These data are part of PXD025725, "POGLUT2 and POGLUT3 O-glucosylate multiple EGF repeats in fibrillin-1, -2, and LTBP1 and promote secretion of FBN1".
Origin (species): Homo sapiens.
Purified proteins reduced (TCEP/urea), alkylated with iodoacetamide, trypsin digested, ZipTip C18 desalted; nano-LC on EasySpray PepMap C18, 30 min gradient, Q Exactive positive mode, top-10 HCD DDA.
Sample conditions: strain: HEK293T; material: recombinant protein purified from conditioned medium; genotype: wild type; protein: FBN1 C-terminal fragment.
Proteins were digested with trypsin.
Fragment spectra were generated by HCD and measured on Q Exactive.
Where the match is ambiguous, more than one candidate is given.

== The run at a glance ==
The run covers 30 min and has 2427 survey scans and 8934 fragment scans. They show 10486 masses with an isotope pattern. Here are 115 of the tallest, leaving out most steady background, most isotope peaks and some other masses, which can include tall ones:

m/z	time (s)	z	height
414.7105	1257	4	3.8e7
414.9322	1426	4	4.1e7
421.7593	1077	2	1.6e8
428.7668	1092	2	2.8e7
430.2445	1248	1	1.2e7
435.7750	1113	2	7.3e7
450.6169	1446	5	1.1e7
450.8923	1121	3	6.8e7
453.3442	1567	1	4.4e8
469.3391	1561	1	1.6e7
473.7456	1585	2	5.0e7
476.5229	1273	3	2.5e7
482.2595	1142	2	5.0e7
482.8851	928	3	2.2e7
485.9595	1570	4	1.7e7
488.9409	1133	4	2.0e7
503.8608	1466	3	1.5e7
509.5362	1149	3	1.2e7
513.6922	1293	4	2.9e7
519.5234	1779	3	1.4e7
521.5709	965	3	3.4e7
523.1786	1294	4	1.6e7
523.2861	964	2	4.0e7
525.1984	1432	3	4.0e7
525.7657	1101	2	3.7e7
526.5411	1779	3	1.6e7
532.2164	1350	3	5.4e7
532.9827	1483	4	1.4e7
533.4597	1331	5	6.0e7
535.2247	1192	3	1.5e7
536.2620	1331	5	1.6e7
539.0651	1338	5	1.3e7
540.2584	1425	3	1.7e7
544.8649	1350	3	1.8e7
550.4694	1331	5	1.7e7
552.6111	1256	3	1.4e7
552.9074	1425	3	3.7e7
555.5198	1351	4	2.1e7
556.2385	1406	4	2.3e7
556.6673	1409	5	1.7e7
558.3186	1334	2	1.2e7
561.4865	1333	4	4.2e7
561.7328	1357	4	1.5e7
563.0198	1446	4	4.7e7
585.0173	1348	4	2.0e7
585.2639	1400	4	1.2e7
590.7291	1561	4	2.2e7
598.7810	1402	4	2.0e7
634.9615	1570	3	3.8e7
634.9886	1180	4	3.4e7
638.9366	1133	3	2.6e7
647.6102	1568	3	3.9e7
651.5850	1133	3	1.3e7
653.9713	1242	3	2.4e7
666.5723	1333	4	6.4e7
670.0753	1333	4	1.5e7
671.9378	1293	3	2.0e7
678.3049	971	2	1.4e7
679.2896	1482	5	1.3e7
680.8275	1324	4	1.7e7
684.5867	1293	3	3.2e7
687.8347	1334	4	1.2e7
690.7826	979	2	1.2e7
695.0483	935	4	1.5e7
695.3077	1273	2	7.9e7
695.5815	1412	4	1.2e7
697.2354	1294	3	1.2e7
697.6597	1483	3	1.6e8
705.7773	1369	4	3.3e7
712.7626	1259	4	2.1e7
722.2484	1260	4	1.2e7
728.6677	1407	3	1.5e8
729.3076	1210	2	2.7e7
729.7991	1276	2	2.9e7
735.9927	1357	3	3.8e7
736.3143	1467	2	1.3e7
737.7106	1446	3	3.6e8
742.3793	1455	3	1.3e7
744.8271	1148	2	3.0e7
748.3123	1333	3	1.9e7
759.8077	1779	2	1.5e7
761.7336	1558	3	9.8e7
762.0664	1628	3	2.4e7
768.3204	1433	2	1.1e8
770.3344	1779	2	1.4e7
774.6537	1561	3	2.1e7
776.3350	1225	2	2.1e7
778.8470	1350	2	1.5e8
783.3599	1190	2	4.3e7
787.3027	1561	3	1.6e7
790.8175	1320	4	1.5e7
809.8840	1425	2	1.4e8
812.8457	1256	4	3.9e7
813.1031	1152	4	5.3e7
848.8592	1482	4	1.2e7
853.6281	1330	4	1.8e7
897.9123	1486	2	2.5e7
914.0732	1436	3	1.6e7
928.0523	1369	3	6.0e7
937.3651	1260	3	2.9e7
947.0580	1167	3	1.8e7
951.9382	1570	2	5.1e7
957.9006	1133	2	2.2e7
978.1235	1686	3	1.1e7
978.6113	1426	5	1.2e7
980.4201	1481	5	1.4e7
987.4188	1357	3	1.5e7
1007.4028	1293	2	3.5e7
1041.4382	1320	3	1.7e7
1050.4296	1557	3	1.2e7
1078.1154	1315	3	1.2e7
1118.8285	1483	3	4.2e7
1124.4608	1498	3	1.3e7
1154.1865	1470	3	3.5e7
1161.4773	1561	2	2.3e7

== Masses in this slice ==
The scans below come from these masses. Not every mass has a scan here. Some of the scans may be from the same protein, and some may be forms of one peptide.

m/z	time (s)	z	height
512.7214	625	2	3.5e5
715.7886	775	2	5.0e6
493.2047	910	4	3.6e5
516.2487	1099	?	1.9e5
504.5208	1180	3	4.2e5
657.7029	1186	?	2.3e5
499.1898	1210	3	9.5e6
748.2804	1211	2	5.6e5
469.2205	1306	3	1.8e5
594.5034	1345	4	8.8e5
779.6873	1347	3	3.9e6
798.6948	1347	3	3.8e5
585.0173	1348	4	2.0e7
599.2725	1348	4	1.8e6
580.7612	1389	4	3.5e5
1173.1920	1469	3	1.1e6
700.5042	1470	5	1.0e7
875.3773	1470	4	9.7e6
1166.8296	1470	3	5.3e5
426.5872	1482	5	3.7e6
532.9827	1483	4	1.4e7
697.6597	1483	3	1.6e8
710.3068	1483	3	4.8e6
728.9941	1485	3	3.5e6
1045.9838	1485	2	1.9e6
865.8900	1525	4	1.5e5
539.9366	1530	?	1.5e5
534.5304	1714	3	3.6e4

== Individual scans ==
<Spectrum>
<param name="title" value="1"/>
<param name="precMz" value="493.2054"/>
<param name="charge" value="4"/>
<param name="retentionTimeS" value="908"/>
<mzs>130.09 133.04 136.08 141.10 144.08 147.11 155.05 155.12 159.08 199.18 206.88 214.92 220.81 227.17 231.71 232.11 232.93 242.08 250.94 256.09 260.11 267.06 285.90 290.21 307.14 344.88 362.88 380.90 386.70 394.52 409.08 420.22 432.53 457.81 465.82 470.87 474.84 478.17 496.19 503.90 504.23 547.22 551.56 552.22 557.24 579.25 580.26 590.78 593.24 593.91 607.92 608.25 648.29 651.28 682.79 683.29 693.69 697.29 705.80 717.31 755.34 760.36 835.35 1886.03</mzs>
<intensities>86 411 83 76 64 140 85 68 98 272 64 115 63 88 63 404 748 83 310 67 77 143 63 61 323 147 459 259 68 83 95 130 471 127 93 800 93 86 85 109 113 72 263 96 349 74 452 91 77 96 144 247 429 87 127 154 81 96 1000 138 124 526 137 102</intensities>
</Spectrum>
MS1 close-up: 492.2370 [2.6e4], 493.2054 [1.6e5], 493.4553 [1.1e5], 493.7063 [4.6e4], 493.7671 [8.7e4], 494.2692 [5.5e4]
Call: NGEC(+57.02)VN(+0.98)DRGSYHC(+57.02)IC(+57.02)K
Assignment confidence: near certain, 99%
Marked peaks: {"y11(2+)": 705.80, "y11(3+)": 470.87, "y10(3+)": 432.53, "y4": 580.26, "y10(2+)": 648.29, "imm(C(cam))": 133.04, "internal-C(+57.02)V-CO": 232.11, "y13(3+)": 557.24, "y2": 307.14, "y1": 147.11, "y5": 717.31, "y13(2+)": 835.35, "y3": 420.22, "y12(2+)": 755.34, "y12(3+) M+1": 504.23, "y12(3+)": 503.90, "y11-NH3(2+)": 697.29, "y9(2+)": 590.78, "y1-NH3": 130.09, "b2-NH3": 155.05, "imm(Y)": 136.08, "internal-C(+57.02)V": 260.11, "a2": 144.08}

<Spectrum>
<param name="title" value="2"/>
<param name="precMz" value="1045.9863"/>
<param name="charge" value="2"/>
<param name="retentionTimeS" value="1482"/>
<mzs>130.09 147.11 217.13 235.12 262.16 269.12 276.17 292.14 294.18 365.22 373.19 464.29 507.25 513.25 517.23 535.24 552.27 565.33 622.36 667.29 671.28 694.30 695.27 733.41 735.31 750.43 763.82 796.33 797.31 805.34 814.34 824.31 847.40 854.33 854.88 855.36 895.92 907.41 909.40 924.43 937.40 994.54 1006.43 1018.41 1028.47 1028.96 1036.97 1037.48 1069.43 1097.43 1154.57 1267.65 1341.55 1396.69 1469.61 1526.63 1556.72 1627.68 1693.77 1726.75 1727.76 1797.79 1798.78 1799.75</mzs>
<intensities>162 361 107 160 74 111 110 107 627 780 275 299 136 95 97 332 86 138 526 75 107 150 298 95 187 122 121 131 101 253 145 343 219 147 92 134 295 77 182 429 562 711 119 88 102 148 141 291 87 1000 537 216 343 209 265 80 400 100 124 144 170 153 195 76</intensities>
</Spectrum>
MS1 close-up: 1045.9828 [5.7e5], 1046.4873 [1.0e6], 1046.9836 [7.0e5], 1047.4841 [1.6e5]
Call: GWGPHC(+57.02)EIC(+57.02)PFQGTVAFK
Assignment confidence: near certain, 99%
Marked peaks: {"b9": 1097.43, "y3": 365.22, "y9": 994.54, "y2": 294.18, "b8": 937.40, "y10": 1154.57, "y6": 622.36, "y16(2+)": 924.43, "y13": 1556.72, "y1": 147.11, "b7": 824.31, "b11": 1341.55, "b5": 535.24, "y4": 464.29, "b6": 695.27, "y15(2+)": 895.92, "prec-NH3(2+)": 1037.48, "internal-PFQ": 373.19, "b12": 1469.61, "b14-H2O(2+)": 805.34, "y14(2+)": 847.40, "y11": 1267.65, "y12": 1396.69, "b16 M+1": 1798.78, "b12(2+)": 735.31, "a8": 909.40, "b15 M+1": 1727.76, "y1-NH3": 130.09, "internal-PH": 235.12, "b16": 1797.79, "b14(2+)": 814.34, "b15": 1726.75, "prec-H2O(2+)": 1036.97, "y5": 565.33, "a5": 507.25, "b15-NH3(2+)": 855.36, "y14": 1693.77, "b13(2+)": 763.82, "y2-H2O": 276.17, "internal-GPH": 292.14, "b11(2+)": 671.28, "internal-PHC(+57.02)EIC(+57.02)": 797.31, "b14": 1627.68, "b5-H2O": 517.23, "b15-H2O(2+)": 854.88, "a9": 1069.43, "b13": 1526.63}

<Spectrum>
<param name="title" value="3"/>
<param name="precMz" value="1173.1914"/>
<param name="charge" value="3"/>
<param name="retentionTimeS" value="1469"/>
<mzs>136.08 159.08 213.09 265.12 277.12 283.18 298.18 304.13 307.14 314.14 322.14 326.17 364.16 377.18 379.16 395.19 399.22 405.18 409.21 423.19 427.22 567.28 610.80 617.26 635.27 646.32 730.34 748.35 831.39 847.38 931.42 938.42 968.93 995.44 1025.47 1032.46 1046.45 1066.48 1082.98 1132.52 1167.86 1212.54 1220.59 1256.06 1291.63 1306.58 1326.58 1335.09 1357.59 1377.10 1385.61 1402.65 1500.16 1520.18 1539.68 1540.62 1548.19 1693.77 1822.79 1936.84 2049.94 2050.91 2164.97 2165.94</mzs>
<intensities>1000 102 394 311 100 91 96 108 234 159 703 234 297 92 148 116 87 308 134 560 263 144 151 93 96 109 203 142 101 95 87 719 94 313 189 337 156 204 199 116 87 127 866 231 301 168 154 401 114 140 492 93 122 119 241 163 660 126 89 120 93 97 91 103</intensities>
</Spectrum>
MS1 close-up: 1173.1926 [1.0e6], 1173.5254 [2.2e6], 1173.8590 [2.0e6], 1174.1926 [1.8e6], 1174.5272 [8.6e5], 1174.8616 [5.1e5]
Call: TGYTPDITGTSC(+57.02)VDLNEC(+57.02)NQAPK(+57.02)PC(+57.02)NFIC(+57.02)K
Assignment confidence: likely, 70%
Marked peaks: {"imm(Y)": 136.08, "y9": 1220.59, "y7": 938.42, "b3": 322.14, "y26(2+)": 1548.19, "b4": 423.19, "y23(2+)": 1385.61, "y22(2+)": 1335.09, "internal-PD": 213.09, "internal-YT": 265.12, "b4-H2O": 405.18, "y10": 1291.63, "internal-TPDI": 427.22, "y26-NH3(2+)": 1539.68, "y2": 307.14, "internal-PDI": 326.17, "y20(2+)": 1256.06, "b7-H2O": 730.34, "y17(2+)": 1082.98, "y16(2+)": 1025.47, "y21(2+)": 1306.58, "internal-TPD": 314.14, "y22-NH3(2+)": 1326.58, "y9(2+)": 610.80, "b7": 748.35, "y23-NH3(2+)": 1377.10, "y19(2+)": 1212.54, "y13": 1693.77, "y15": 1936.84, "a4": 395.19, "y18(2+)": 1132.52, "y10(2+)": 646.32, "b3-H2O": 304.13, "b2": 159.08, "b8-H2O": 831.39, "b6": 635.27, "y13(2+)": 847.38, "y15(2+)": 968.93, "y16": 2049.94, "b6-H2O": 617.26, "y11-NH3": 1402.65, "internal-PK(+57.02)": 283.18, "y17": 2164.97, "y14": 1822.79}

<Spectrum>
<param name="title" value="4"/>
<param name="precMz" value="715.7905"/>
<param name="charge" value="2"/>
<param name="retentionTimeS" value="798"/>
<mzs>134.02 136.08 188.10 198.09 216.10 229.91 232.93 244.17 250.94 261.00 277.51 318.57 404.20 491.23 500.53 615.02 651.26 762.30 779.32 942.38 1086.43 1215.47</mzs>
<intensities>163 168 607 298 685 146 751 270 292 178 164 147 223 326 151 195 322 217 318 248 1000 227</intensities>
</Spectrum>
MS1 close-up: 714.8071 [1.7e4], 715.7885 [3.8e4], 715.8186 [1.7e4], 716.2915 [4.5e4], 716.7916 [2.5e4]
Call: NTEGSYQC(+57.02)SC(+57.02)PK
Assignment confidence: near certain, 99%
Marked peaks: {"y9": 1086.43, "b2": 216.10, "a2": 188.10, "y4": 491.23, "y5": 651.26, "y6": 779.32, "b2-H2O": 198.09, "y2": 244.17, "y7": 942.38, "y10": 1215.47, "y3": 404.20, "b7-H2O": 762.30, "imm(Y)": 136.08}

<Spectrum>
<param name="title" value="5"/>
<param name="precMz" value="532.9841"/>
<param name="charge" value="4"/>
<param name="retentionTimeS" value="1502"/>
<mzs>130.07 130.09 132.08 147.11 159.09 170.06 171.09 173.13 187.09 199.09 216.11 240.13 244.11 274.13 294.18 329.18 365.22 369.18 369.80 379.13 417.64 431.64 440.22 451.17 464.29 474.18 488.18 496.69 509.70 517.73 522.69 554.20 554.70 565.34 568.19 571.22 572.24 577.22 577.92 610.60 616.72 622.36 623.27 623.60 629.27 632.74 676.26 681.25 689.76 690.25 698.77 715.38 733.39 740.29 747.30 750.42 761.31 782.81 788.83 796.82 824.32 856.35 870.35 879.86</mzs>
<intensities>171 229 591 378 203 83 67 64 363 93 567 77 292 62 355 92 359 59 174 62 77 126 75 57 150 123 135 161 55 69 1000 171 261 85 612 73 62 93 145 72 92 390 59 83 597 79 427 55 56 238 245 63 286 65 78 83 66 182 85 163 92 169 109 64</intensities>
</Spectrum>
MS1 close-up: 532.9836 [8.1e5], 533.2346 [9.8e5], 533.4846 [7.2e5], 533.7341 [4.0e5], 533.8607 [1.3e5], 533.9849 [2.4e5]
Relative to scan 2, the neutral mass is about 37.95 Da heavier. Recurring here: scan 2's y1, y2, y3, y4, y5 and y6. Shifted by that mass, divided by the ion's charge: that scan's b11(2+) to 690.25.
Call: GWGPHC(+57.02)EIC(+57.02)PFQGTVAFK + a potassium ion in place of a proton (+37.956 Da) (site open)
Assignment confidence: very likely, 90%
Marked peaks: {"b9(2+)": 568.19, "y16(3+)": 629.27, "a2": 216.11, "y6": 622.36, "y1": 147.11, "y3": 365.22, "y2": 294.18, "b2": 244.11, "y7-NH3": 733.39, "b11(2+)": 690.25, "y1-NH3": 130.09, "imm(W)": 159.09, "y4": 464.29, "y14(3+)": 577.92, "b8(2+)": 488.18, "b7(2+)": 431.64, "b14-H2O(2+)": 824.32, "b10(2+)": 616.72, "internal-GTVA": 329.18, "y13-H2O(2+)": 788.83, "y5": 565.34, "y7": 750.42, "b11-H2O(2+)": 681.25}

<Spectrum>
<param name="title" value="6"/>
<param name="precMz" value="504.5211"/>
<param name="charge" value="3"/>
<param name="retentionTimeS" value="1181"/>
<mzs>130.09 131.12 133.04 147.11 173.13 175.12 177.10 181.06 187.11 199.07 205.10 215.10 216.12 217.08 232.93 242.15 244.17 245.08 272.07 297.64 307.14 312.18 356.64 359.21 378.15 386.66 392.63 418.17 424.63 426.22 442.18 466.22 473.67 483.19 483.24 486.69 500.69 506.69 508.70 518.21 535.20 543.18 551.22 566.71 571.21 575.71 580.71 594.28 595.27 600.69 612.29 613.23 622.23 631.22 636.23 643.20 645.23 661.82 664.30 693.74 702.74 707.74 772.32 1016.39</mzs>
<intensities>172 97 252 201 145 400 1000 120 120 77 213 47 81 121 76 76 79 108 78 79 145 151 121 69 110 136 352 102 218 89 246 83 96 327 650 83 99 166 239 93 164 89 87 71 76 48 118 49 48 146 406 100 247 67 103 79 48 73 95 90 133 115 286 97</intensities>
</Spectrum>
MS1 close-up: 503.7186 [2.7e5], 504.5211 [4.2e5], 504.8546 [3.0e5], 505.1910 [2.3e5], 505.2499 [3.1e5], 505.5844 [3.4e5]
Call: GFM(+15.99)TNGADIDEC(+57.02)K, carrying a calcium ion in place of two protons (+37.947 Da) at an undetermined site
Assignment confidence: likely, 75%
Marked peaks: {"a2": 177.10, "prec-CH4SO(3+)": 483.19, "imm(C(cam))": 133.04, "b2": 205.10, "y1": 147.11, "y1-NH3": 130.09, "y2": 307.14, "y10(2+)": 580.71, "y3-H2O": 418.17, "y5": 664.30, "y4": 551.22, "y11-H2O(2+)": 645.23}

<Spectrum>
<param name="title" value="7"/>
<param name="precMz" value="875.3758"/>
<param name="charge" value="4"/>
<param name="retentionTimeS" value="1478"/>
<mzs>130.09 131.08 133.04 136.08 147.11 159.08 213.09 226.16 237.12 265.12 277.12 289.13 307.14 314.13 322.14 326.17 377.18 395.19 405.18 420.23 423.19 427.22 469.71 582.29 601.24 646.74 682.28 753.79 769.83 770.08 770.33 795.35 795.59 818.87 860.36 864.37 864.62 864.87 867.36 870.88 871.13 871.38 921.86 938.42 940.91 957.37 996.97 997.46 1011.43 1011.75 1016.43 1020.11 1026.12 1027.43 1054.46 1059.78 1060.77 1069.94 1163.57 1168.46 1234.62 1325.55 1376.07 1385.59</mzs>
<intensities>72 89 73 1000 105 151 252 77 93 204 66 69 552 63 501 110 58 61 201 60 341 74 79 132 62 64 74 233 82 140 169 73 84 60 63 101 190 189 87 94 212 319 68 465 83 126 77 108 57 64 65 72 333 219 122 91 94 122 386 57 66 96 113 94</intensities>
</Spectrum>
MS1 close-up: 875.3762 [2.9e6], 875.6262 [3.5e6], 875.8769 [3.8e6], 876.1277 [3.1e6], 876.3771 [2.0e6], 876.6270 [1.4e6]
Call: TGYTPDITGTSC(+57.02)VDLNEC(+57.02)NQAPKPC(+57.02)NFIC(+57.02)K with a calcium ion in place of two protons (+37.947 Da) (unlocalised)
Assignment confidence: toss-up, 40%
Marked peaks: {"imm(Y)": 136.08, "y2": 307.14, "b3": 322.14, "y7": 938.42, "y9": 1163.57, "b4": 423.19, "prec-H2O(4+) M+2": 871.38, "internal-PD": 213.09, "prec-H2O(4+) M+1": 871.13, "internal-YT": 265.12, "b4-H2O": 405.18, "b2": 159.08, "y9(2+)": 582.29, "y23(2+)": 1376.07, "internal-PDI": 326.17, "y1": 147.11, "y22(2+)": 1325.55, "prec-H2O(4+)": 870.88, "internal-YT-CO": 237.12, "y27(3+)": 1059.78, "a2": 131.08, "y7(2+)": 469.71, "internal-PK": 226.16, "internal-TPDI": 427.22, "imm(C(cam))": 133.04, "y1-NH3": 130.09, "y2-H2O": 289.13, "y10": 1234.62, "internal-TPD": 314.13, "a4": 395.19, "y3": 420.23, "y13(2+)": 818.87}

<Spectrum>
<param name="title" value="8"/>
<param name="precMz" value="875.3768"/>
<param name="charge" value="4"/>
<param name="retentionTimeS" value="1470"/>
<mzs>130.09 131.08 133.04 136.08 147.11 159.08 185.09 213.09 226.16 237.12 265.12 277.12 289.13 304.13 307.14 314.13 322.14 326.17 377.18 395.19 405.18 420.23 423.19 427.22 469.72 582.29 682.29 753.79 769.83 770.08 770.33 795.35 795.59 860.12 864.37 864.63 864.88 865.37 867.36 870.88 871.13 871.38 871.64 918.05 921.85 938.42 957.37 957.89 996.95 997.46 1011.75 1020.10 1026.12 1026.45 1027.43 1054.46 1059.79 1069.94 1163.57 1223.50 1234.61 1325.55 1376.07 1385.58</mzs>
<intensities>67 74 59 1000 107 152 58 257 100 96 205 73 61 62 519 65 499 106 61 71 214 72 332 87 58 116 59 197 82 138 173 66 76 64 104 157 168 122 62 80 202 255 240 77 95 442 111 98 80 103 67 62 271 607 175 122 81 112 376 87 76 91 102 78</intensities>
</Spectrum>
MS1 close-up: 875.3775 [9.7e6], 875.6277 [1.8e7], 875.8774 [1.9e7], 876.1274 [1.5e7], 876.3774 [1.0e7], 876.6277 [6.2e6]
Call: TGYTPDITGTSC(+57.02)VDLNEC(+57.02)NQAPKPC(+57.02)NFIC(+57.02)K + a calcium ion in place of two protons (+37.947 Da) (site open)
Assignment confidence: toss-up, 40%
Marked peaks: {"imm(Y)": 136.08, "y2": 307.14, "b3": 322.14, "y7": 938.42, "y9": 1163.57, "b4": 423.19, "internal-PD": 213.09, "prec-H2O(4+) M+2": 871.38, "prec-H2O(4+) M+3": 871.64, "b4-H2O": 405.18, "internal-YT": 265.12, "prec-H2O(4+) M+1": 871.13, "b2": 159.08, "y9(2+)": 582.29, "y1": 147.11, "internal-PDI": 326.17, "y23(2+)": 1376.07, "internal-PK": 226.16, "internal-YT-CO": 237.12, "y22(2+)": 1325.55, "internal-TPDI": 427.22, "y27(3+)": 1059.79, "prec-H2O(4+)": 870.88, "y10": 1234.61, "a2": 131.08, "y3": 420.23, "a4": 395.19, "y1-NH3": 130.09, "internal-TPD": 314.13, "b3-H2O": 304.13, "y2-H2O": 289.13, "imm(C(cam))": 133.04, "y7(2+)": 469.72, "internal-PD-CO": 185.09}

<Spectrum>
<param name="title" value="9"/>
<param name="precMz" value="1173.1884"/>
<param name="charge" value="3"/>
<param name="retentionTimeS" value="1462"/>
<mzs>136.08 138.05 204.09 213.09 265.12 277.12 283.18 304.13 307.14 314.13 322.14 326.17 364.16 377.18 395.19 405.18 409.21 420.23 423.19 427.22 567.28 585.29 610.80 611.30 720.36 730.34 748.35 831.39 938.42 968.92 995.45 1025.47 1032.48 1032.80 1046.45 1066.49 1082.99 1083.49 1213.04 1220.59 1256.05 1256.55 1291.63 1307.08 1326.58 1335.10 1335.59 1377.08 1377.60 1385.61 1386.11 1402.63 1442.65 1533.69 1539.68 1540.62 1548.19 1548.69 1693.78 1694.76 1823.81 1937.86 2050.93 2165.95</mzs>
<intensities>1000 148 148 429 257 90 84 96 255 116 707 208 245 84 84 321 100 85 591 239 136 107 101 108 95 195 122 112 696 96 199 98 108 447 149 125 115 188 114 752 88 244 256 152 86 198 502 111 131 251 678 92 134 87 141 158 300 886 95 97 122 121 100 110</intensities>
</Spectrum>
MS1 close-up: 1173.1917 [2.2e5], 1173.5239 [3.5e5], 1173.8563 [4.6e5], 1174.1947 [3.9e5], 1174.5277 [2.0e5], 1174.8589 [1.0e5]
Call: TGYTPDITGTSC(+57.02)VDLNEC(+57.02)NQAPK(+57.02)PC(+57.02)NFIC(+57.02)K
Assignment confidence: toss-up, 40%
Marked peaks: {"imm(Y)": 136.08, "y26(2+) M+1": 1548.69, "y9": 1220.59, "b3": 322.14, "y7": 938.42, "y23(2+) M+1": 1386.11, "b4": 423.19, "b13-H2O": 1335.59, "internal-PD": 213.09, "b4-H2O": 405.18, "y26(2+)": 1548.19, "internal-YT": 265.12, "y10": 1291.63, "y2": 307.14, "y23(2+)": 1385.61, "y20(2+) M+1": 1256.55, "internal-TPDI": 427.22, "internal-PDI": 326.17, "b7-H2O": 730.34, "y17(2+) M+1": 1083.49, "y26-NH3(2+)": 1539.68, "b7": 748.35, "internal-TPD": 314.13, "y17(2+)": 1082.99, "b8-H2O": 831.39, "y23-NH3(2+)": 1377.08, "y9(2+) M+1": 611.30, "internal-PDITGT": 585.29, "y9(2+)": 610.80, "y16(2+)": 1025.47, "y15(2+)": 968.92, "b3-H2O": 304.13, "y13": 1693.78, "a7": 720.36, "y20(2+)": 1256.05, "y22-NH3(2+)": 1326.58, "y3": 420.23, "a4": 395.19, "internal-PK(+57.02)": 283.18}

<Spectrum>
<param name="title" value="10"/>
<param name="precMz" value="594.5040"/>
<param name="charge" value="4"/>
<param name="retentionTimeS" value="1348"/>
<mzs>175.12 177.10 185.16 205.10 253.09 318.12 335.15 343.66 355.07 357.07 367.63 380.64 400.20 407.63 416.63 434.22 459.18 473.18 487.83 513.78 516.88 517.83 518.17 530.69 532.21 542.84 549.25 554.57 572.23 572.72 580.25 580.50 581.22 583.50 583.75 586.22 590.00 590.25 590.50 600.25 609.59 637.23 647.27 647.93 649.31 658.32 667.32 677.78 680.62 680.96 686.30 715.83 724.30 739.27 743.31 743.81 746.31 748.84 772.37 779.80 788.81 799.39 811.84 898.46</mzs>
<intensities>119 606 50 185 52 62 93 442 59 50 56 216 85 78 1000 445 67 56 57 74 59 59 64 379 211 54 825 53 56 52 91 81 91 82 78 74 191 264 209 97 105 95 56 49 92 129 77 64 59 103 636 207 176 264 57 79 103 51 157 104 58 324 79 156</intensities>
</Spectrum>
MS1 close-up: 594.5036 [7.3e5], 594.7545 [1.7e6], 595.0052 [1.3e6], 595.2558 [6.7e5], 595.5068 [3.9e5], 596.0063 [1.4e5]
Call: GFMTNGADIDEC(+57.02)KVIHDVC(+57.02)R plus a calcium ion in place of two protons (+37.947 Da), site not determined
Assignment confidence: very likely, 90%
Marked peaks: {"y4": 549.25, "y5": 686.30, "a2": 177.10, "y3": 434.22, "y5(2+)": 343.66, "y6": 799.39, "b13(2+)": 739.27, "prec-NH3(4+)": 590.25, "y4-NH3": 532.21, "prec-NH3(4+) M+1": 590.50, "y11(2+)": 715.83, "prec-H2O(4+)": 590.00, "b2": 205.10, "y18(3+)": 724.30, "y12(2+)": 772.37, "y7": 898.46, "y10(2+)": 658.32, "y1": 175.12, "b16(3+)": 609.59, "b14-H2O(2+)": 779.80, "b18(3+)": 680.96, "y2": 335.15, "y10-H2O(2+)": 649.31, "y19(4+)": 580.25, "y6(2+)": 400.20, "y19(4+) M+1": 580.50, "y8(2+)": 513.78, "b3-H2O": 318.12, "y17(3+)": 680.62, "b14(2+)": 788.81, "internal-HD": 253.09, "b17(3+)": 647.93}

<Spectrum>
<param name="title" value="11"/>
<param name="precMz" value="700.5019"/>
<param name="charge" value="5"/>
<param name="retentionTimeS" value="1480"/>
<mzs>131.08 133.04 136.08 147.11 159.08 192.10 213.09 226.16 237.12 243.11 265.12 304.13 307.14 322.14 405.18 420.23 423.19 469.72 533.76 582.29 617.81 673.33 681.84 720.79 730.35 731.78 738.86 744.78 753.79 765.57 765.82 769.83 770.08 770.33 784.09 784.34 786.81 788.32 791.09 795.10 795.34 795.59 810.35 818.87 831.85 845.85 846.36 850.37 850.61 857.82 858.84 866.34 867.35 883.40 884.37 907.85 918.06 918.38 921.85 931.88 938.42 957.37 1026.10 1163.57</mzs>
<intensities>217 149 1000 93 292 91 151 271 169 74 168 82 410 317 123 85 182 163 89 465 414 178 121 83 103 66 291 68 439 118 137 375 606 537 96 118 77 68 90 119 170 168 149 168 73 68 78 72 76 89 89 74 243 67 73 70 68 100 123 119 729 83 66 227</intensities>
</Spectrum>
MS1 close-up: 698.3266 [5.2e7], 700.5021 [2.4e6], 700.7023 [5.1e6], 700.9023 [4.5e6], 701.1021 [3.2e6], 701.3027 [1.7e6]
Call: TGYTPDITGTSC(+57.02)VDLNEC(+57.02)NQAPKPC(+57.02)NFIC(+57.02)K with a calcium ion in place of two protons (+37.947 Da); the site is not settled
Assignment confidence: toss-up, 40%
Marked peaks: {"imm(Y)": 136.08, "y7": 938.42, "y9(2+)": 582.29, "y10(2+)": 617.81, "y2": 307.14, "b3": 322.14, "b2": 159.08, "y12(2+)": 738.86, "internal-PK": 226.16, "y9": 1163.57, "a2": 131.08, "b4": 423.19, "y11-NH3(2+)": 673.33, "internal-YT-CO": 237.12, "internal-YT": 265.12, "y13(2+)": 818.87, "y7(2+)": 469.72, "internal-PD": 213.09, "imm(C(cam))": 133.04, "b4-H2O": 405.18, "y11(2+)": 681.84, "b7-H2O": 730.35, "y1": 147.11, "y8(2+)": 533.76, "y3": 420.23, "b3-H2O": 304.13, "internal-NQ": 243.11, "y14(2+)": 883.40, "y26(3+)": 1026.10}

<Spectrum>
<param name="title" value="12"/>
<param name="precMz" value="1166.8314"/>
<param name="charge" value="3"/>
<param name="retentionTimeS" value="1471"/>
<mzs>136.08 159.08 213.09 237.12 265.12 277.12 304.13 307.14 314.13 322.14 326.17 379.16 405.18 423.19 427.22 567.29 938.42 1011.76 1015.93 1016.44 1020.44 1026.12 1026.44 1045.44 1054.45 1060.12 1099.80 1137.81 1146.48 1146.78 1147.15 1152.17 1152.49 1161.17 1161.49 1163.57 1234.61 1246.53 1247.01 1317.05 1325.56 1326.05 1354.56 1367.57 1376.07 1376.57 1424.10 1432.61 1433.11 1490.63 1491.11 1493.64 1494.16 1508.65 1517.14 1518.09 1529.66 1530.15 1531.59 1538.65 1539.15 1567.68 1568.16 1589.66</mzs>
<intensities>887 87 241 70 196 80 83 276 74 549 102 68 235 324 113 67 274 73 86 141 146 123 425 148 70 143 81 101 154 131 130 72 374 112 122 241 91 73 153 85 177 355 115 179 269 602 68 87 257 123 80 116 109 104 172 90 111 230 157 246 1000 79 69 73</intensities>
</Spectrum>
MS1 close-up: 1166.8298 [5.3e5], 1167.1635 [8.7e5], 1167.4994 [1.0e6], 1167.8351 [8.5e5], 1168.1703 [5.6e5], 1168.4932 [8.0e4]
Call: TGYTPDITGTSC(+57.02)VDLNEC(+57.02)NQAPKPC(+57.02)NFIC(+57.02)K, carrying a calcium ion in place of two protons (+37.947 Da) at an undetermined site
Assignment confidence: toss-up, 40%
Marked peaks: {"imm(Y)": 136.08, "y23(2+) M+1": 1376.57, "b3": 322.14, "y22(2+) M+1": 1326.05, "b4": 423.19, "y2": 307.14, "y7": 938.42, "y23(2+)": 1376.07, "y24(2+) M+1": 1433.11, "y26(2+)": 1538.65, "y9": 1163.57, "internal-PD": 213.09, "b4-H2O": 405.18, "y26-NH3(2+)": 1530.15, "internal-YT": 265.12, "y23-NH3(2+)": 1367.57, "y22(2+)": 1325.56, "b27-NH3(2+)": 1531.59, "internal-TPDI": 427.22, "prec-NH3(3+)": 1161.17, "y26-H2O(2+)": 1529.66, "internal-PDI": 326.17, "y10": 1234.61, "y24(2+)": 1432.61, "b2": 159.08, "y16(2+)": 1015.93, "y22-NH3(2+)": 1317.05, "b3-H2O": 304.13, "internal-TPD": 314.13, "y20(2+)": 1246.53, "internal-YT-CO": 237.12, "y24-NH3(2+)": 1424.10, "y4": 567.29}

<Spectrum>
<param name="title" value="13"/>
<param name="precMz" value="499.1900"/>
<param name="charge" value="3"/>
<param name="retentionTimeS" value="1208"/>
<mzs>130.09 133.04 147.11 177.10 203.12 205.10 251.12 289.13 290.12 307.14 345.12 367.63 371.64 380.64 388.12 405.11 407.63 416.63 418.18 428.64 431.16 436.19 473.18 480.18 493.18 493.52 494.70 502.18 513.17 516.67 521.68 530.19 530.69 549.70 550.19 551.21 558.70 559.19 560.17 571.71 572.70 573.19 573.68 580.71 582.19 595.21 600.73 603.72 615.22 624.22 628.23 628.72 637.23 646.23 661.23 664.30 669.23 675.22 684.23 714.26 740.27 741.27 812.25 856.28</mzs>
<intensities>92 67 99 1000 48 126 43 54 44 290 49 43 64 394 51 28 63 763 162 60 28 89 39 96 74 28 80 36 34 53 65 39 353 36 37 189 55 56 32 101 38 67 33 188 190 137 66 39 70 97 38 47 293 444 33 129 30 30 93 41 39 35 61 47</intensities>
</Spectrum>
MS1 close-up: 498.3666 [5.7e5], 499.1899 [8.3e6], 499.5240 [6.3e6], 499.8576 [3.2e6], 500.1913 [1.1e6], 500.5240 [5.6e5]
Call: GFMTNGADIDEC(+57.02)K plus a calcium ion in place of two protons (+37.947 Da), site not determined
Assignment confidence: very likely, 90%
Marked peaks: {"a2": 177.10, "y11(2+)": 646.23, "y11-H2O(2+)": 637.23, "y2": 307.14, "y4": 551.21, "y10(2+)": 580.71, "y3-H2O": 418.18, "y5": 664.30, "b2": 205.10, "y10-H2O(2+)": 571.71, "y1": 147.11, "y12(3+)": 480.18, "y1-NH3": 130.09, "y3": 436.19, "imm(C(cam))": 133.04, "y2-H2O": 289.13, "y2-NH3": 290.12, "y9(2+)": 530.19, "internal-DEC(+57.02)": 405.11, "y11(3+)": 431.16}

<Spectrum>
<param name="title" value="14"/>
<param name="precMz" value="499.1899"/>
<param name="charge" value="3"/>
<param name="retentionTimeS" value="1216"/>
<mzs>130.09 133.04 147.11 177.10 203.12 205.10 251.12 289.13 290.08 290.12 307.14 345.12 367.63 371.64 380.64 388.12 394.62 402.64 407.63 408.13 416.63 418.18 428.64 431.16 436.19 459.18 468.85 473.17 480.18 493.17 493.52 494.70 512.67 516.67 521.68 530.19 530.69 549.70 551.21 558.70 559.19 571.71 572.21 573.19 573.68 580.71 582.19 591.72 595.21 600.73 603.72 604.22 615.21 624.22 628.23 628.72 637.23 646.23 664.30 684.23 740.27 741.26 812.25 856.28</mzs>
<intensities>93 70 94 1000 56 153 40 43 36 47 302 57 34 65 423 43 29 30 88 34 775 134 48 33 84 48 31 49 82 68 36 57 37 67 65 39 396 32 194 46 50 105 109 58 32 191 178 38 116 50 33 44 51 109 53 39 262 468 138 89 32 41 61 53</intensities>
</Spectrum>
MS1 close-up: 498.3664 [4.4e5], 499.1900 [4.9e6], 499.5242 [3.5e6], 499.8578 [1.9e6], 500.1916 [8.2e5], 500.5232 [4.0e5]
Same precursor as scan 13 and at about the same time. The peaks in common include scan 13's y3, y4, y5, y9(2+), y10(2+), y11(2+), y11(3+) and y12(3+).
Call: GFMTNGADIDEC(+57.02)K with a calcium ion in place of two protons (+37.947 Da) (unlocalised)
Assignment confidence: very likely, 90%
Marked peaks: {"a2": 177.10, "y11(2+)": 646.23, "y2": 307.14, "y11-H2O(2+)": 637.23, "y4": 551.21, "y10(2+)": 580.71, "b2": 205.10, "y5": 664.30, "y3-H2O": 418.18, "y10-H2O(2+) M+1": 572.21, "y10-H2O(2+)": 571.71, "y1": 147.11, "y1-NH3": 130.09, "y3": 436.19, "y12(3+)": 480.18, "imm(C(cam))": 133.04, "y8(2+)": 473.17, "y2-NH3": 290.12, "y2-H2O": 289.13, "y9(2+)": 530.19, "internal-EC(+57.02)": 290.08, "y11(3+)": 431.16}

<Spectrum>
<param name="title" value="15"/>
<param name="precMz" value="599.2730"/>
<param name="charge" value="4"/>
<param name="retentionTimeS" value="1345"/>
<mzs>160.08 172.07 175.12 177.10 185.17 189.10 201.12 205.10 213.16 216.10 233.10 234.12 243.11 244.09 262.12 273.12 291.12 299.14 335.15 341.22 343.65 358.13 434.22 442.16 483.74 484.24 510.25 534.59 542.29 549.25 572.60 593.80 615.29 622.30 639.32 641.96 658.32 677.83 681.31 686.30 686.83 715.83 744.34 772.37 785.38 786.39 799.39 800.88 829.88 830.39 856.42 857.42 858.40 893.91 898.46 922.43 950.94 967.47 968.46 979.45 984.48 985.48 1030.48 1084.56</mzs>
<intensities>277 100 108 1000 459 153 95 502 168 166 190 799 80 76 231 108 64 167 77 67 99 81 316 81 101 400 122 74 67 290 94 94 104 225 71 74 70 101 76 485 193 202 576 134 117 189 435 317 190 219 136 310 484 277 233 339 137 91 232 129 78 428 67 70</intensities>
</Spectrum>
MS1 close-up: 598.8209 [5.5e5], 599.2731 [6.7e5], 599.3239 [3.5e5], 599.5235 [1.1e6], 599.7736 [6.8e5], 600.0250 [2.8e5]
Against scan 10, the neutral mass is about 19.08 Da heavier. The peaks in common include that scan's y1, y2, y3, y4, y5, y5(2+), y6 and y7.
Call: GFMTNGADIDEC(+57.02)K(+57.02)VIHDVC(+57.02)R
Assignment confidence: very likely, 85%
Marked peaks: {"a2": 177.10, "y11(2+)": 744.34, "b2": 205.10, "y5": 686.30, "y13(2+)": 858.40, "internal-VI-CO": 185.17, "y6": 799.39, "y15(2+)": 922.43, "y12(2+)": 800.88, "y3": 434.22, "y4": 549.25, "y14(2+)": 893.91, "y7": 898.46, "y9(2+)": 622.30, "y10(2+)": 686.83, "internal-MT": 233.10, "internal-VI": 213.16, "internal-TN": 216.10, "y16(2+)": 979.45, "y1": 175.12, "internal-TNG": 273.12, "y15(3+)": 615.29, "y10-H2O(2+)": 677.83, "internal-NG": 172.07, "y5(2+)": 343.65, "y13(3+)": 572.60, "internal-NGAD": 358.13, "internal-NGA": 243.11, "y2": 335.15, "internal-GAD": 244.09, "y8(2+)": 542.29, "b18(2+)": 1030.48}

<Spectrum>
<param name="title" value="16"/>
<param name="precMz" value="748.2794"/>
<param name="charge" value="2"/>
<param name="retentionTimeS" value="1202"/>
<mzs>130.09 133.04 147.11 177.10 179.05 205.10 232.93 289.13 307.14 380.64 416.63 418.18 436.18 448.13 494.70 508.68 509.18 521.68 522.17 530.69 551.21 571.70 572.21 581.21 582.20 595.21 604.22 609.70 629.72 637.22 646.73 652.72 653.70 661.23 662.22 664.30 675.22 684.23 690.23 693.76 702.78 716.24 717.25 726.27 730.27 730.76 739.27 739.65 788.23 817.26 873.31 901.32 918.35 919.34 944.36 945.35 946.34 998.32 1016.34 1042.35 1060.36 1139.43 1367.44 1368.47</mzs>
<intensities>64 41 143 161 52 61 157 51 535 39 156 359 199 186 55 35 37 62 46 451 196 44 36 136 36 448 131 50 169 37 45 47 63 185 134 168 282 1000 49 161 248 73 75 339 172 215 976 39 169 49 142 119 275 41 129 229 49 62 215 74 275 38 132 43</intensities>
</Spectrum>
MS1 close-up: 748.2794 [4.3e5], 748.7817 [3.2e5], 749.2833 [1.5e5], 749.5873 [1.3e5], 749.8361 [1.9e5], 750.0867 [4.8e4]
The same neutral mass as scan 14, in a different charge state and at about the same time. Shared peaks include that scan's b2, y1, y2, y3, y4 and y5.
Call: GFMTNGADIDEC(+57.02)K with a calcium ion in place of two protons (+37.947 Da); the site is not settled
Assignment confidence: very likely, 90%
Marked peaks: {"prec-H2O(2+)": 739.27, "y2": 307.14, "y3-H2O": 418.18, "b10": 1060.36, "b9": 945.35, "y3": 436.18, "y4": 551.21, "y5": 664.30, "a2": 177.10, "y1": 147.11, "b10-H2O": 1042.35, "y1-NH3": 130.09, "y9-NH3(2+)": 521.68, "b2": 205.10, "y2-H2O": 289.13, "y6": 817.26, "imm(C(cam))": 133.04, "y11-H2O(2+)": 637.22}

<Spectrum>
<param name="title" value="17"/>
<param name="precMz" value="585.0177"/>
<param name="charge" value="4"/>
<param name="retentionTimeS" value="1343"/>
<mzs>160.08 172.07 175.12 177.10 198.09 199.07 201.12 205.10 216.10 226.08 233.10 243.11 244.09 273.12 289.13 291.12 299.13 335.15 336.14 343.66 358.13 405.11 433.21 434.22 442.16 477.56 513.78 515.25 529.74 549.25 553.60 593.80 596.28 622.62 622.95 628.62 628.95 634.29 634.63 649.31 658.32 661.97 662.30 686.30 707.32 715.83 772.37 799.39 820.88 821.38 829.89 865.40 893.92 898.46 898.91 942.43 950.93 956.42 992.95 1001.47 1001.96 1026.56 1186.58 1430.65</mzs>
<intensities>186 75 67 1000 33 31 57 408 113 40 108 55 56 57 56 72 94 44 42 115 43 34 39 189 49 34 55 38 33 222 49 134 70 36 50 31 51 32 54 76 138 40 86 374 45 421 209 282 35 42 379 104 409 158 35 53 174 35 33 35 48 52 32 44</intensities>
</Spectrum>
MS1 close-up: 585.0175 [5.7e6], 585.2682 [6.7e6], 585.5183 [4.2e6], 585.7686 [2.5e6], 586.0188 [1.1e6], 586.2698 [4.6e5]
Compared with scan 15, the neutral mass is about 57.02 Da lighter. Recurring here: scan 15's y1, y2, y3, y4, y5, y5(2+), y6 and y7. Shifted by that mass, divided by the ion's charge: that scan's b18(2+) to 1001.96, y8(2+) to 513.78, y9(2+) to 593.80, y10(2+) to 658.32, y11(2+) to 715.83.
Call: GFMTNGADIDEC(+57.02)KVIHDVC(+57.02)R
Assignment confidence: near certain, 99%
Marked peaks: {"a2": 177.10, "y11(2+)": 715.83, "y15(2+)": 893.92, "b2": 205.10, "y13(2+)": 829.89, "y5": 686.30, "y6": 799.39, "y4": 549.25, "y12(2+)": 772.37, "y3": 434.22, "y16(2+)": 950.93, "y7": 898.46, "y10(2+)": 658.32, "y9(2+)": 593.80, "y5(2+)": 343.66, "internal-TN": 216.10, "internal-MT": 233.10, "y14(2+)": 865.40, "y10-H2O(2+)": 649.31, "internal-NG": 172.07, "y15(3+)": 596.28, "y1": 175.12, "internal-TNG": 273.12, "internal-C(+57.02)K": 289.13, "internal-GAD": 244.09, "internal-NGA": 243.11, "y8(2+)": 513.78, "y16(3+) M+1": 634.63, "y16-NH3(2+)": 942.43, "y8": 1026.56, "y13(3+)": 553.60, "b18(2+)": 1001.96, "y11-NH3(2+)": 707.32, "y11": 1430.65, "y2": 335.15, "internal-NGAD": 358.13, "b3": 336.14, "y13-NH3(2+)": 821.38, "y12(3+)": 515.25, "y17(2+)": 1001.47, "y13-H2O(2+)": 820.88, "internal-DEC(+57.02)": 405.11, "y11(3+)": 477.56, "internal-TN-H2O": 198.09, "b18-H2O(2+)": 992.95, "y16(3+)": 634.29, "y9": 1186.58}

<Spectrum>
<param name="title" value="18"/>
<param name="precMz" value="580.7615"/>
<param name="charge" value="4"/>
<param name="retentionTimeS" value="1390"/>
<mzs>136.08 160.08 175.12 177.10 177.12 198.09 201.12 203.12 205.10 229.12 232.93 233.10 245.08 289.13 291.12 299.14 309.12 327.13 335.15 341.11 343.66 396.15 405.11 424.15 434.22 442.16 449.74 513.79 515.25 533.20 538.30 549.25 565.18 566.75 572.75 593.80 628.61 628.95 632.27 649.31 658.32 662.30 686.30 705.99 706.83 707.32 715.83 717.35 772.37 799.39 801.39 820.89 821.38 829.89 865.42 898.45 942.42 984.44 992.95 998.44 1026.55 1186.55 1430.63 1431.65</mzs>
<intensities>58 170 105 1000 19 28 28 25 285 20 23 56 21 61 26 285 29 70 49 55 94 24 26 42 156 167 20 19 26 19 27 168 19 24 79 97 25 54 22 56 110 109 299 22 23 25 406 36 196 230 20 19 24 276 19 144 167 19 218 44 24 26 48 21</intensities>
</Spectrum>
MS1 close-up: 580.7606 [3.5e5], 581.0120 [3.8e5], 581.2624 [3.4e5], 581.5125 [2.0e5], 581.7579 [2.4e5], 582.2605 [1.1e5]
Against scan 17, this peptide measures about 17.02 Da lighter. Shared peaks include scan 17's y8, y8(2+), y9(2+), y10(2+), y11(2+), y12(2+), y12(3+) and y13(2+). Shifted by that mass, divided by the ion's charge: scan 17's y16(2+) to 942.42, y16(3+) to 628.61, y17(2+) to 992.95.
Call: GFMTN(-17.03)GADIDEC(+57.02)KVIHDVC(+57.02)R
Assignment confidence: likely, 70%
Marked peaks: {"a2": 177.10, "y11(2+)": 715.83, "y5": 686.30, "b2": 205.10, "y13(2+)": 829.89, "y6": 799.39, "y17(2+)": 992.95, "y12(2+)": 772.37, "y4": 549.25, "y16(2+)": 942.42, "y3": 434.22, "y7": 898.45, "y10(2+)": 658.32, "y17(3+)": 662.30, "y1": 175.12, "y9(2+)": 593.80, "y5(2+)": 343.66, "internal-TN(-17.03)GA": 327.13, "internal-C(+57.02)K": 289.13, "internal-MT": 233.10, "y10-H2O(2+)": 649.31, "internal-N(-17.03)GAD": 341.11, "y16(3+) M+1": 628.95, "y2": 335.15, "internal-DI-CO": 201.12, "y12(3+)": 515.25, "internal-DEC(+57.02)": 405.11, "y16(3+)": 628.61, "y11-NH3(2+)": 707.32, "y8": 1026.55, "y13-NH3(2+)": 821.38, "y11-H2O(2+)": 706.83, "y18(3+)": 705.99, "internal-DE": 245.08, "internal-DI": 229.12, "y7(2+)": 449.74, "y13-H2O(2+)": 820.89, "internal-DEC(+57.02)K": 533.20, "y8(2+)": 513.79, "b18-H2O(2+)": 984.44}

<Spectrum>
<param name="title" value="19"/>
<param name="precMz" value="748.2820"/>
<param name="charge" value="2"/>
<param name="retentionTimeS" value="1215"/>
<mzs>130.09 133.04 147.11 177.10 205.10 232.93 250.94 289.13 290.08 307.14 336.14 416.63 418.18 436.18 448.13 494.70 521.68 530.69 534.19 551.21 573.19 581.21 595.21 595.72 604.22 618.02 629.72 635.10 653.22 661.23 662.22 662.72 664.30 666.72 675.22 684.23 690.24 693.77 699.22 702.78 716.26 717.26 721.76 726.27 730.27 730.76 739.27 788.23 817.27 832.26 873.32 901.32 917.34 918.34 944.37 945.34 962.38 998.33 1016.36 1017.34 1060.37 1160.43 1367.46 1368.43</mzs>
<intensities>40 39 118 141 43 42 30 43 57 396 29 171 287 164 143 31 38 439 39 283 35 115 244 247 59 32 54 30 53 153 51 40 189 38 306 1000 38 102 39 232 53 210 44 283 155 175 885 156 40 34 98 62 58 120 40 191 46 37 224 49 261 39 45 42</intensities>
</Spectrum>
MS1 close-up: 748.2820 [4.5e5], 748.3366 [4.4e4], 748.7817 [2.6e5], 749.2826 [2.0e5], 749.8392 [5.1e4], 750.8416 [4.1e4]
Same neutral mass as scan 13, in a different charge state and at about the same time. Recurring here: scan 13's b2, y1, y2, y3, y4 and y5.
Call: GFMTNGADIDEC(+57.02)K with a calcium ion in place of two protons (+37.947 Da) (unlocalised)
Assignment confidence: very likely, 90%
Marked peaks: {"prec-H2O(2+)": 739.27, "y2": 307.14, "y3-H2O": 418.18, "y4": 551.21, "b10": 1060.37, "b9": 945.34, "y5": 664.30, "y3": 436.18, "a2": 177.10, "y1": 147.11, "b2": 205.10, "y2-H2O": 289.13, "y6": 817.27, "y1-NH3": 130.09, "imm(C(cam))": 133.04, "y4-NH3": 534.19, "y10": 1160.43, "y9-NH3(2+)": 521.68, "b8": 832.26, "b3": 336.14}

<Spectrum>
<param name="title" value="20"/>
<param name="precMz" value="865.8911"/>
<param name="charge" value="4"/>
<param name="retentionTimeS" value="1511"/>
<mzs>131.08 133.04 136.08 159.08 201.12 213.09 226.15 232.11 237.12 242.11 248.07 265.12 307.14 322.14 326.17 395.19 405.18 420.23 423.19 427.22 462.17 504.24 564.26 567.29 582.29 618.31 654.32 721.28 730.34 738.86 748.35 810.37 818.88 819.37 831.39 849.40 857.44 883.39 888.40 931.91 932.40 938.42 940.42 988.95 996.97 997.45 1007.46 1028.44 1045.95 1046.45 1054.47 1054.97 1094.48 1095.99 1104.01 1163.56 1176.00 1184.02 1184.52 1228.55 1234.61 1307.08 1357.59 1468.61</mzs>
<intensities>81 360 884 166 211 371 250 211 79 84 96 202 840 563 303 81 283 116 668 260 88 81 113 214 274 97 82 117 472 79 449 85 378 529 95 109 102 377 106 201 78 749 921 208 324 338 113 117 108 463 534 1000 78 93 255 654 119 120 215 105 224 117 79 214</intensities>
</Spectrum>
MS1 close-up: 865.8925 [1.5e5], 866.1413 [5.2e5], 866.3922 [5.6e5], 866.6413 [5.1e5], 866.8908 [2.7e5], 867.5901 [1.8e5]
Call: TGYTPDITGTSC(+57.02)VDLNEC(+57.02)NQAPKPC(+57.02)NFIC(+57.02)K
Assignment confidence: near certain, 99%
Marked peaks: {"y17(2+) M+1": 1054.97, "y15(2+)": 940.42, "imm(Y)": 136.08, "y2": 307.14, "y7": 938.42, "b4": 423.19, "y9": 1163.56, "b3": 322.14, "y17(2+)": 1054.47, "y13(2+) M+1": 819.37, "b7-H2O": 730.34, "b7": 748.35, "y13(2+)": 818.88, "y14(2+)": 883.39, "internal-PD": 213.09, "imm(C(cam))": 133.04, "y16(2+)": 996.97, "internal-PDI": 326.17, "b4-H2O": 405.18, "y9(2+)": 582.29, "internal-TPDI": 427.22, "y18(2+)": 1104.01, "internal-PK": 226.15, "y10": 1234.61, "y19(2+) M+1": 1184.52, "b14": 1468.61, "y4": 567.29, "internal-YT": 265.12, "y15-NH3(2+)": 931.91, "b2": 159.08, "y19(2+)": 1184.02, "y3": 420.23, "b10": 1007.46, "b8": 849.40, "y17-NH3(2+)": 1045.95, "b9-H2O": 888.40, "internal-SC(+57.02)": 248.07, "b8-H2O": 831.39, "internal-SC(+57.02)VD": 462.17, "y13-NH3(2+)": 810.37, "a2": 131.08, "a4": 395.19, "internal-YT-CO": 237.12, "y12(2+)": 738.86, "b11": 1094.48}

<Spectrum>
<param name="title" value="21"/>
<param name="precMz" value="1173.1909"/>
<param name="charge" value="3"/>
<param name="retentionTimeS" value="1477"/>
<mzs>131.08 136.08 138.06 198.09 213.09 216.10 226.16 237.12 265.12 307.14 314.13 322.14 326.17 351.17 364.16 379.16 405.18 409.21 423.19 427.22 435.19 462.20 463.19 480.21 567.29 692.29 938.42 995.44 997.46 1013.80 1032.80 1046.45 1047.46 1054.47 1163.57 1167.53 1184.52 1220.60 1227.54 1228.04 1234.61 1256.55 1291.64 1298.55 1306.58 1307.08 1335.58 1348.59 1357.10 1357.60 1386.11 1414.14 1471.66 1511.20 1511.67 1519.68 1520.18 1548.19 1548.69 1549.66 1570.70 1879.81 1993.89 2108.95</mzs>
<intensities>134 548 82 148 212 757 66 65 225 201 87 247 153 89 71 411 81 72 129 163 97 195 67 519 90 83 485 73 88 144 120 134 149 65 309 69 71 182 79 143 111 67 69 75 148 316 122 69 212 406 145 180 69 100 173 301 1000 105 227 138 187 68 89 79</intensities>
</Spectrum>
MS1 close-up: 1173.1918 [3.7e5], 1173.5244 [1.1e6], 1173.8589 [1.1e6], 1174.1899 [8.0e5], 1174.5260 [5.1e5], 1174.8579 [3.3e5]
Compared with scan 20, this peptide measures about 57.02 Da heavier. Shared peaks include that scan's y2, y7, y9, y10 and y17(2+). Shifted by that mass: that scan's b2 to 216.10, b3 to 379.16, b4 to 480.21.
Call: (+57.02)-TGYTPDITGTSC(+57.02)VDLNEC(+57.02)NQAPKPC(+57.02)NFIC(+57.02)K
Assignment confidence: likely, 75%
Marked peaks: {"y26(2+) M+1": 1520.18, "b2": 216.10, "imm(Y)": 136.08, "b4": 480.21, "y7": 938.42, "b3": 379.16, "y23(2+) M+1": 1357.60, "y22(2+) M+1": 1307.08, "y9": 1163.57, "y26(2+)": 1519.68, "internal-GYT": 322.14, "internal-YT": 265.12, "y23(2+)": 1357.10, "internal-PD": 213.09, "y2": 307.14, "b4-H2O": 462.20, "internal-TPDI": 427.22, "internal-PDI": 326.17, "y22(2+)": 1306.58, "b2-H2O": 198.09, "y20(2+) M+1": 1228.04, "b27(2+)": 1549.66, "a1": 131.08, "y10": 1234.61, "a3": 351.17, "internal-TPD": 314.13, "b6": 692.29, "y20(2+)": 1227.54, "y23-NH3(2+)": 1348.59, "y15": 1879.81, "internal-PK": 226.16, "y17(2+)": 1054.47, "internal-YT-CO": 237.12}

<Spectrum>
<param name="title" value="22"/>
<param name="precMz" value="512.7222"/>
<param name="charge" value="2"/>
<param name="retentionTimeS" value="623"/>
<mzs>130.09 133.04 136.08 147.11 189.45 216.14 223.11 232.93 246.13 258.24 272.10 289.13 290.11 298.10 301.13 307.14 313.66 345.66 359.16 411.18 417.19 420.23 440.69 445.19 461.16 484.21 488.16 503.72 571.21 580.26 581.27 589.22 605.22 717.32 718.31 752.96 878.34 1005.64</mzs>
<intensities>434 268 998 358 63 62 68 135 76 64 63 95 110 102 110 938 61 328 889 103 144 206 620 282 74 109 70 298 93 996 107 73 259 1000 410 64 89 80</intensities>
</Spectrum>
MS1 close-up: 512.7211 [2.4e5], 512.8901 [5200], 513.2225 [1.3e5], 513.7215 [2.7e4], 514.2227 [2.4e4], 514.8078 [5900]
Against scan 1, this peptide measures about 945.36 Da lighter. Shared peaks include scan 1's y1, y2, y3, y4 and y5.
Call: GSYHC(+57.02)IC(+57.02)K
Assignment confidence: near certain, 99%
Marked peaks: {"y5": 717.32, "imm(Y)": 136.08, "y4": 580.26, "y2": 307.14, "y5(2+)": 359.16, "y6(2+)": 440.69, "y1-NH3": 130.09, "b6": 718.31, "y1": 147.11, "prec-H2O(2+)": 503.72, "b4": 445.19, "imm(C(cam))": 133.04, "b5": 605.22, "y3": 420.23, "a4": 417.19, "internal-YH": 301.13, "b3-H2O": 290.11, "y7(2+)": 484.21, "internal-HC(+57.02)I": 411.18, "internal-HC(+57.02)": 298.10, "y2-H2O": 289.13, "internal-HC(+57.02)IC(+57.02)": 571.21, "b7": 878.34, "internal-YHC(+57.02)": 461.16}

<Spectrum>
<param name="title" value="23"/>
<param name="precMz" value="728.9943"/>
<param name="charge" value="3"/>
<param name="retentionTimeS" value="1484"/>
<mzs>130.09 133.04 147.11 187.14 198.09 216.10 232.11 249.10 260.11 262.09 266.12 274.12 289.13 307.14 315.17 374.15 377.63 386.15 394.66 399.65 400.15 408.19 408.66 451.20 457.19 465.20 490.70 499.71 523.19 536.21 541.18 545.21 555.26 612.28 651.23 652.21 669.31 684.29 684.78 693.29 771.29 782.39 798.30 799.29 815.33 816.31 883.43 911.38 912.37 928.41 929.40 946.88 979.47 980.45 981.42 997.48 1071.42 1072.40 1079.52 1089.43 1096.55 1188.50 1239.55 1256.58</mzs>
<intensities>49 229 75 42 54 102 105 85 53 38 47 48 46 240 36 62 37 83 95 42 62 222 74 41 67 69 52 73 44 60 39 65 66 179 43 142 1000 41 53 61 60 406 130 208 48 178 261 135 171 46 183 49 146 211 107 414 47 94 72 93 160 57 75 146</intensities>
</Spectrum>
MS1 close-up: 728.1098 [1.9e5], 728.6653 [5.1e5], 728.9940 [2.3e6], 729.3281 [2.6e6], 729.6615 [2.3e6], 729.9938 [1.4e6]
Call: QHN(+0.98)C(+57.02)QFLC(+57.02)VNTIGGFTC(+57.02)K
Assignment confidence: toss-up, 45%
Next best: QHN(+0.98)C(+57.02)QFLC(+57.02)VNTLGGFTC(+57.02)K - toss-up, 45%; QHNC(+57.02)Q(+0.98)FLC(+57.02)VNTIGGFTC(+57.02)K - long shot, 5%
Marked peaks, assuming the first: {"y6": 669.31, "y9": 997.48, "y7": 782.39, "y8": 883.43, "y2": 307.14, "imm(C(cam))": 133.04, "y3": 408.19, "y9-NH3": 980.45, "b6-NH3": 799.29, "b7": 929.40, "y5": 612.28, "b6": 816.31, "b7-NH3": 912.37, "y10": 1096.55, "y11": 1256.58, "y9-H2O": 979.47, "b5-NH3": 652.21, "b7-H2O": 911.38, "b6-H2O": 798.30, "internal-C(+57.02)V-CO": 232.11, "internal-NT": 216.10, "b8-NH3": 1072.40, "b8": 1089.43, "b2-NH3": 249.10, "y11-NH3": 1239.55, "y1": 147.11, "b6(2+)": 408.66, "y10-NH3": 1079.52, "b7(2+)": 465.20, "y4": 555.26, "b8(2+)": 545.21, "internal-C(+57.02)VN": 374.15, "b6-NH3(2+)": 400.15, "b11-H2O(2+)": 693.29, "b8-H2O(2+)": 536.21, "b9": 1188.50, "internal-NT-H2O": 198.09, "internal-C(+57.02)V": 260.11, "y1-NH3": 130.09, "internal-LC(+57.02)": 274.12, "b8-H2O": 1071.42, "b2": 266.12, "y2-H2O": 289.13, "b5-H2O": 651.23, "b6-H2O(2+)": 399.65, "b4": 541.18, "b4-H2O(2+)": 262.09, "internal-VNT": 315.17}

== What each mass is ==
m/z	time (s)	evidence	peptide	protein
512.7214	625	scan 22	GSYHC(+57.02)IC(+57.02)K	FBN1
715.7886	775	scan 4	NTEGSYQC(+57.02)SC(+57.02)PK	FBN1
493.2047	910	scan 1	NGEC(+57.02)VN(+0.98)DRGSYHC(+57.02)IC(+57.02)K	FBN1
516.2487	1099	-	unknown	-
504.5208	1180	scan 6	GFM(+15.99)TNGADIDEC(+57.02)K, carrying a calcium ion in place of two protons (+37.947 Da) at an undetermined site (uncertain)	FBN1, if the peptide is right
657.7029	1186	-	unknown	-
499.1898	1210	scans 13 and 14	GFMTNGADIDEC(+57.02)K, carrying a calcium ion in place of two protons (+37.947 Da) at an undetermined site	FBN1
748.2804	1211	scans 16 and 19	GFMTNGADIDEC(+57.02)K and a calcium ion in place of two protons (+37.947 Da), position not fixed by the fragments	FBN1
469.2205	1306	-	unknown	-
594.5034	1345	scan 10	GFMTNGADIDEC(+57.02)KVIHDVC(+57.02)R with a calcium ion in place of two protons (+37.947 Da); the site is not settled	FBN1
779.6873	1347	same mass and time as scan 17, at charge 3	GFMTNGADIDEC(+57.02)KVIHDVC(+57.02)R	FBN1
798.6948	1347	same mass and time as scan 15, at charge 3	GFMTNGADIDEC(+57.02)K(+57.02)VIHDVC(+57.02)R	FBN1
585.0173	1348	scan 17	GFMTNGADIDEC(+57.02)KVIHDVC(+57.02)R	FBN1
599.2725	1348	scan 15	GFMTNGADIDEC(+57.02)K(+57.02)VIHDVC(+57.02)R	FBN1
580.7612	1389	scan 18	GFMTN(-17.03)GADIDEC(+57.02)KVIHDVC(+57.02)R (uncertain)	FBN1, if the peptide is right
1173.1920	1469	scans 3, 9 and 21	(+57.02)-TGYTPDITGTSC(+57.02)VDLNEC(+57.02)NQAPKPC(+57.02)NFIC(+57.02)K (uncertain)	FBN1, if the peptide is right
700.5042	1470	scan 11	TGYTPDITGTSC(+57.02)VDLNEC(+57.02)NQAPKPC(+57.02)NFIC(+57.02)K and a calcium ion in place of two protons (+37.947 Da), position not fixed by the fragments (only a guess)	FBN1, if the peptide is right
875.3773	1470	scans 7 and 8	TGYTPDITGTSC(+57.02)VDLNEC(+57.02)NQAPKPC(+57.02)NFIC(+57.02)K, carrying a calcium ion in place of two protons (+37.947 Da) at an undetermined site (only a guess)	FBN1, if the peptide is right
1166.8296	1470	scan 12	TGYTPDITGTSC(+57.02)VDLNEC(+57.02)NQAPKPC(+57.02)NFIC(+57.02)K, carrying a calcium ion in place of two protons (+37.947 Da) at an undetermined site (only a guess)	FBN1, if the peptide is right
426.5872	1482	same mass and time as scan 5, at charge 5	GWGPHC(+57.02)EIC(+57.02)PFQGTVAFK and a potassium ion in place of a proton (+37.956 Da), position not fixed by the fragments	FBN1
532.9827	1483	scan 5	GWGPHC(+57.02)EIC(+57.02)PFQGTVAFK with a potassium ion in place of a proton (+37.956 Da); the site is not settled	FBN1
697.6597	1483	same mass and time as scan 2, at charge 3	GWGPHC(+57.02)EIC(+57.02)PFQGTVAFK	FBN1
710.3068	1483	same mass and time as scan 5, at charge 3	GWGPHC(+57.02)EIC(+57.02)PFQGTVAFK plus a potassium ion in place of a proton (+37.956 Da), site not determined	FBN1
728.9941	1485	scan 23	QHN(+0.98)C(+57.02)QFLC(+57.02)VNTIGGFTC(+57.02)K (site uncertain)	FBN1 (or a close relative)
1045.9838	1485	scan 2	GWGPHC(+57.02)EIC(+57.02)PFQGTVAFK	FBN1
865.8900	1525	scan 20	TGYTPDITGTSC(+57.02)VDLNEC(+57.02)NQAPKPC(+57.02)NFIC(+57.02)K	FBN1
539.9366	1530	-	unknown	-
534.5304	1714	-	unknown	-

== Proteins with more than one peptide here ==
- Scans 1, 2, 4, 5, 10, 13, 14, 15, 16, 17, 19, 20, 22 and 23: 8 peptides of Fibrillin-1 (FBN1, P35555). These scans cover residues 2370-2387, 2395-2472 and 2493-2510 of its 2871 residues. 1 of the peptides could also come from a close relative. Scans 3, 6, 7, 8, 9, 11, 12, 18 and 21 may belong here too.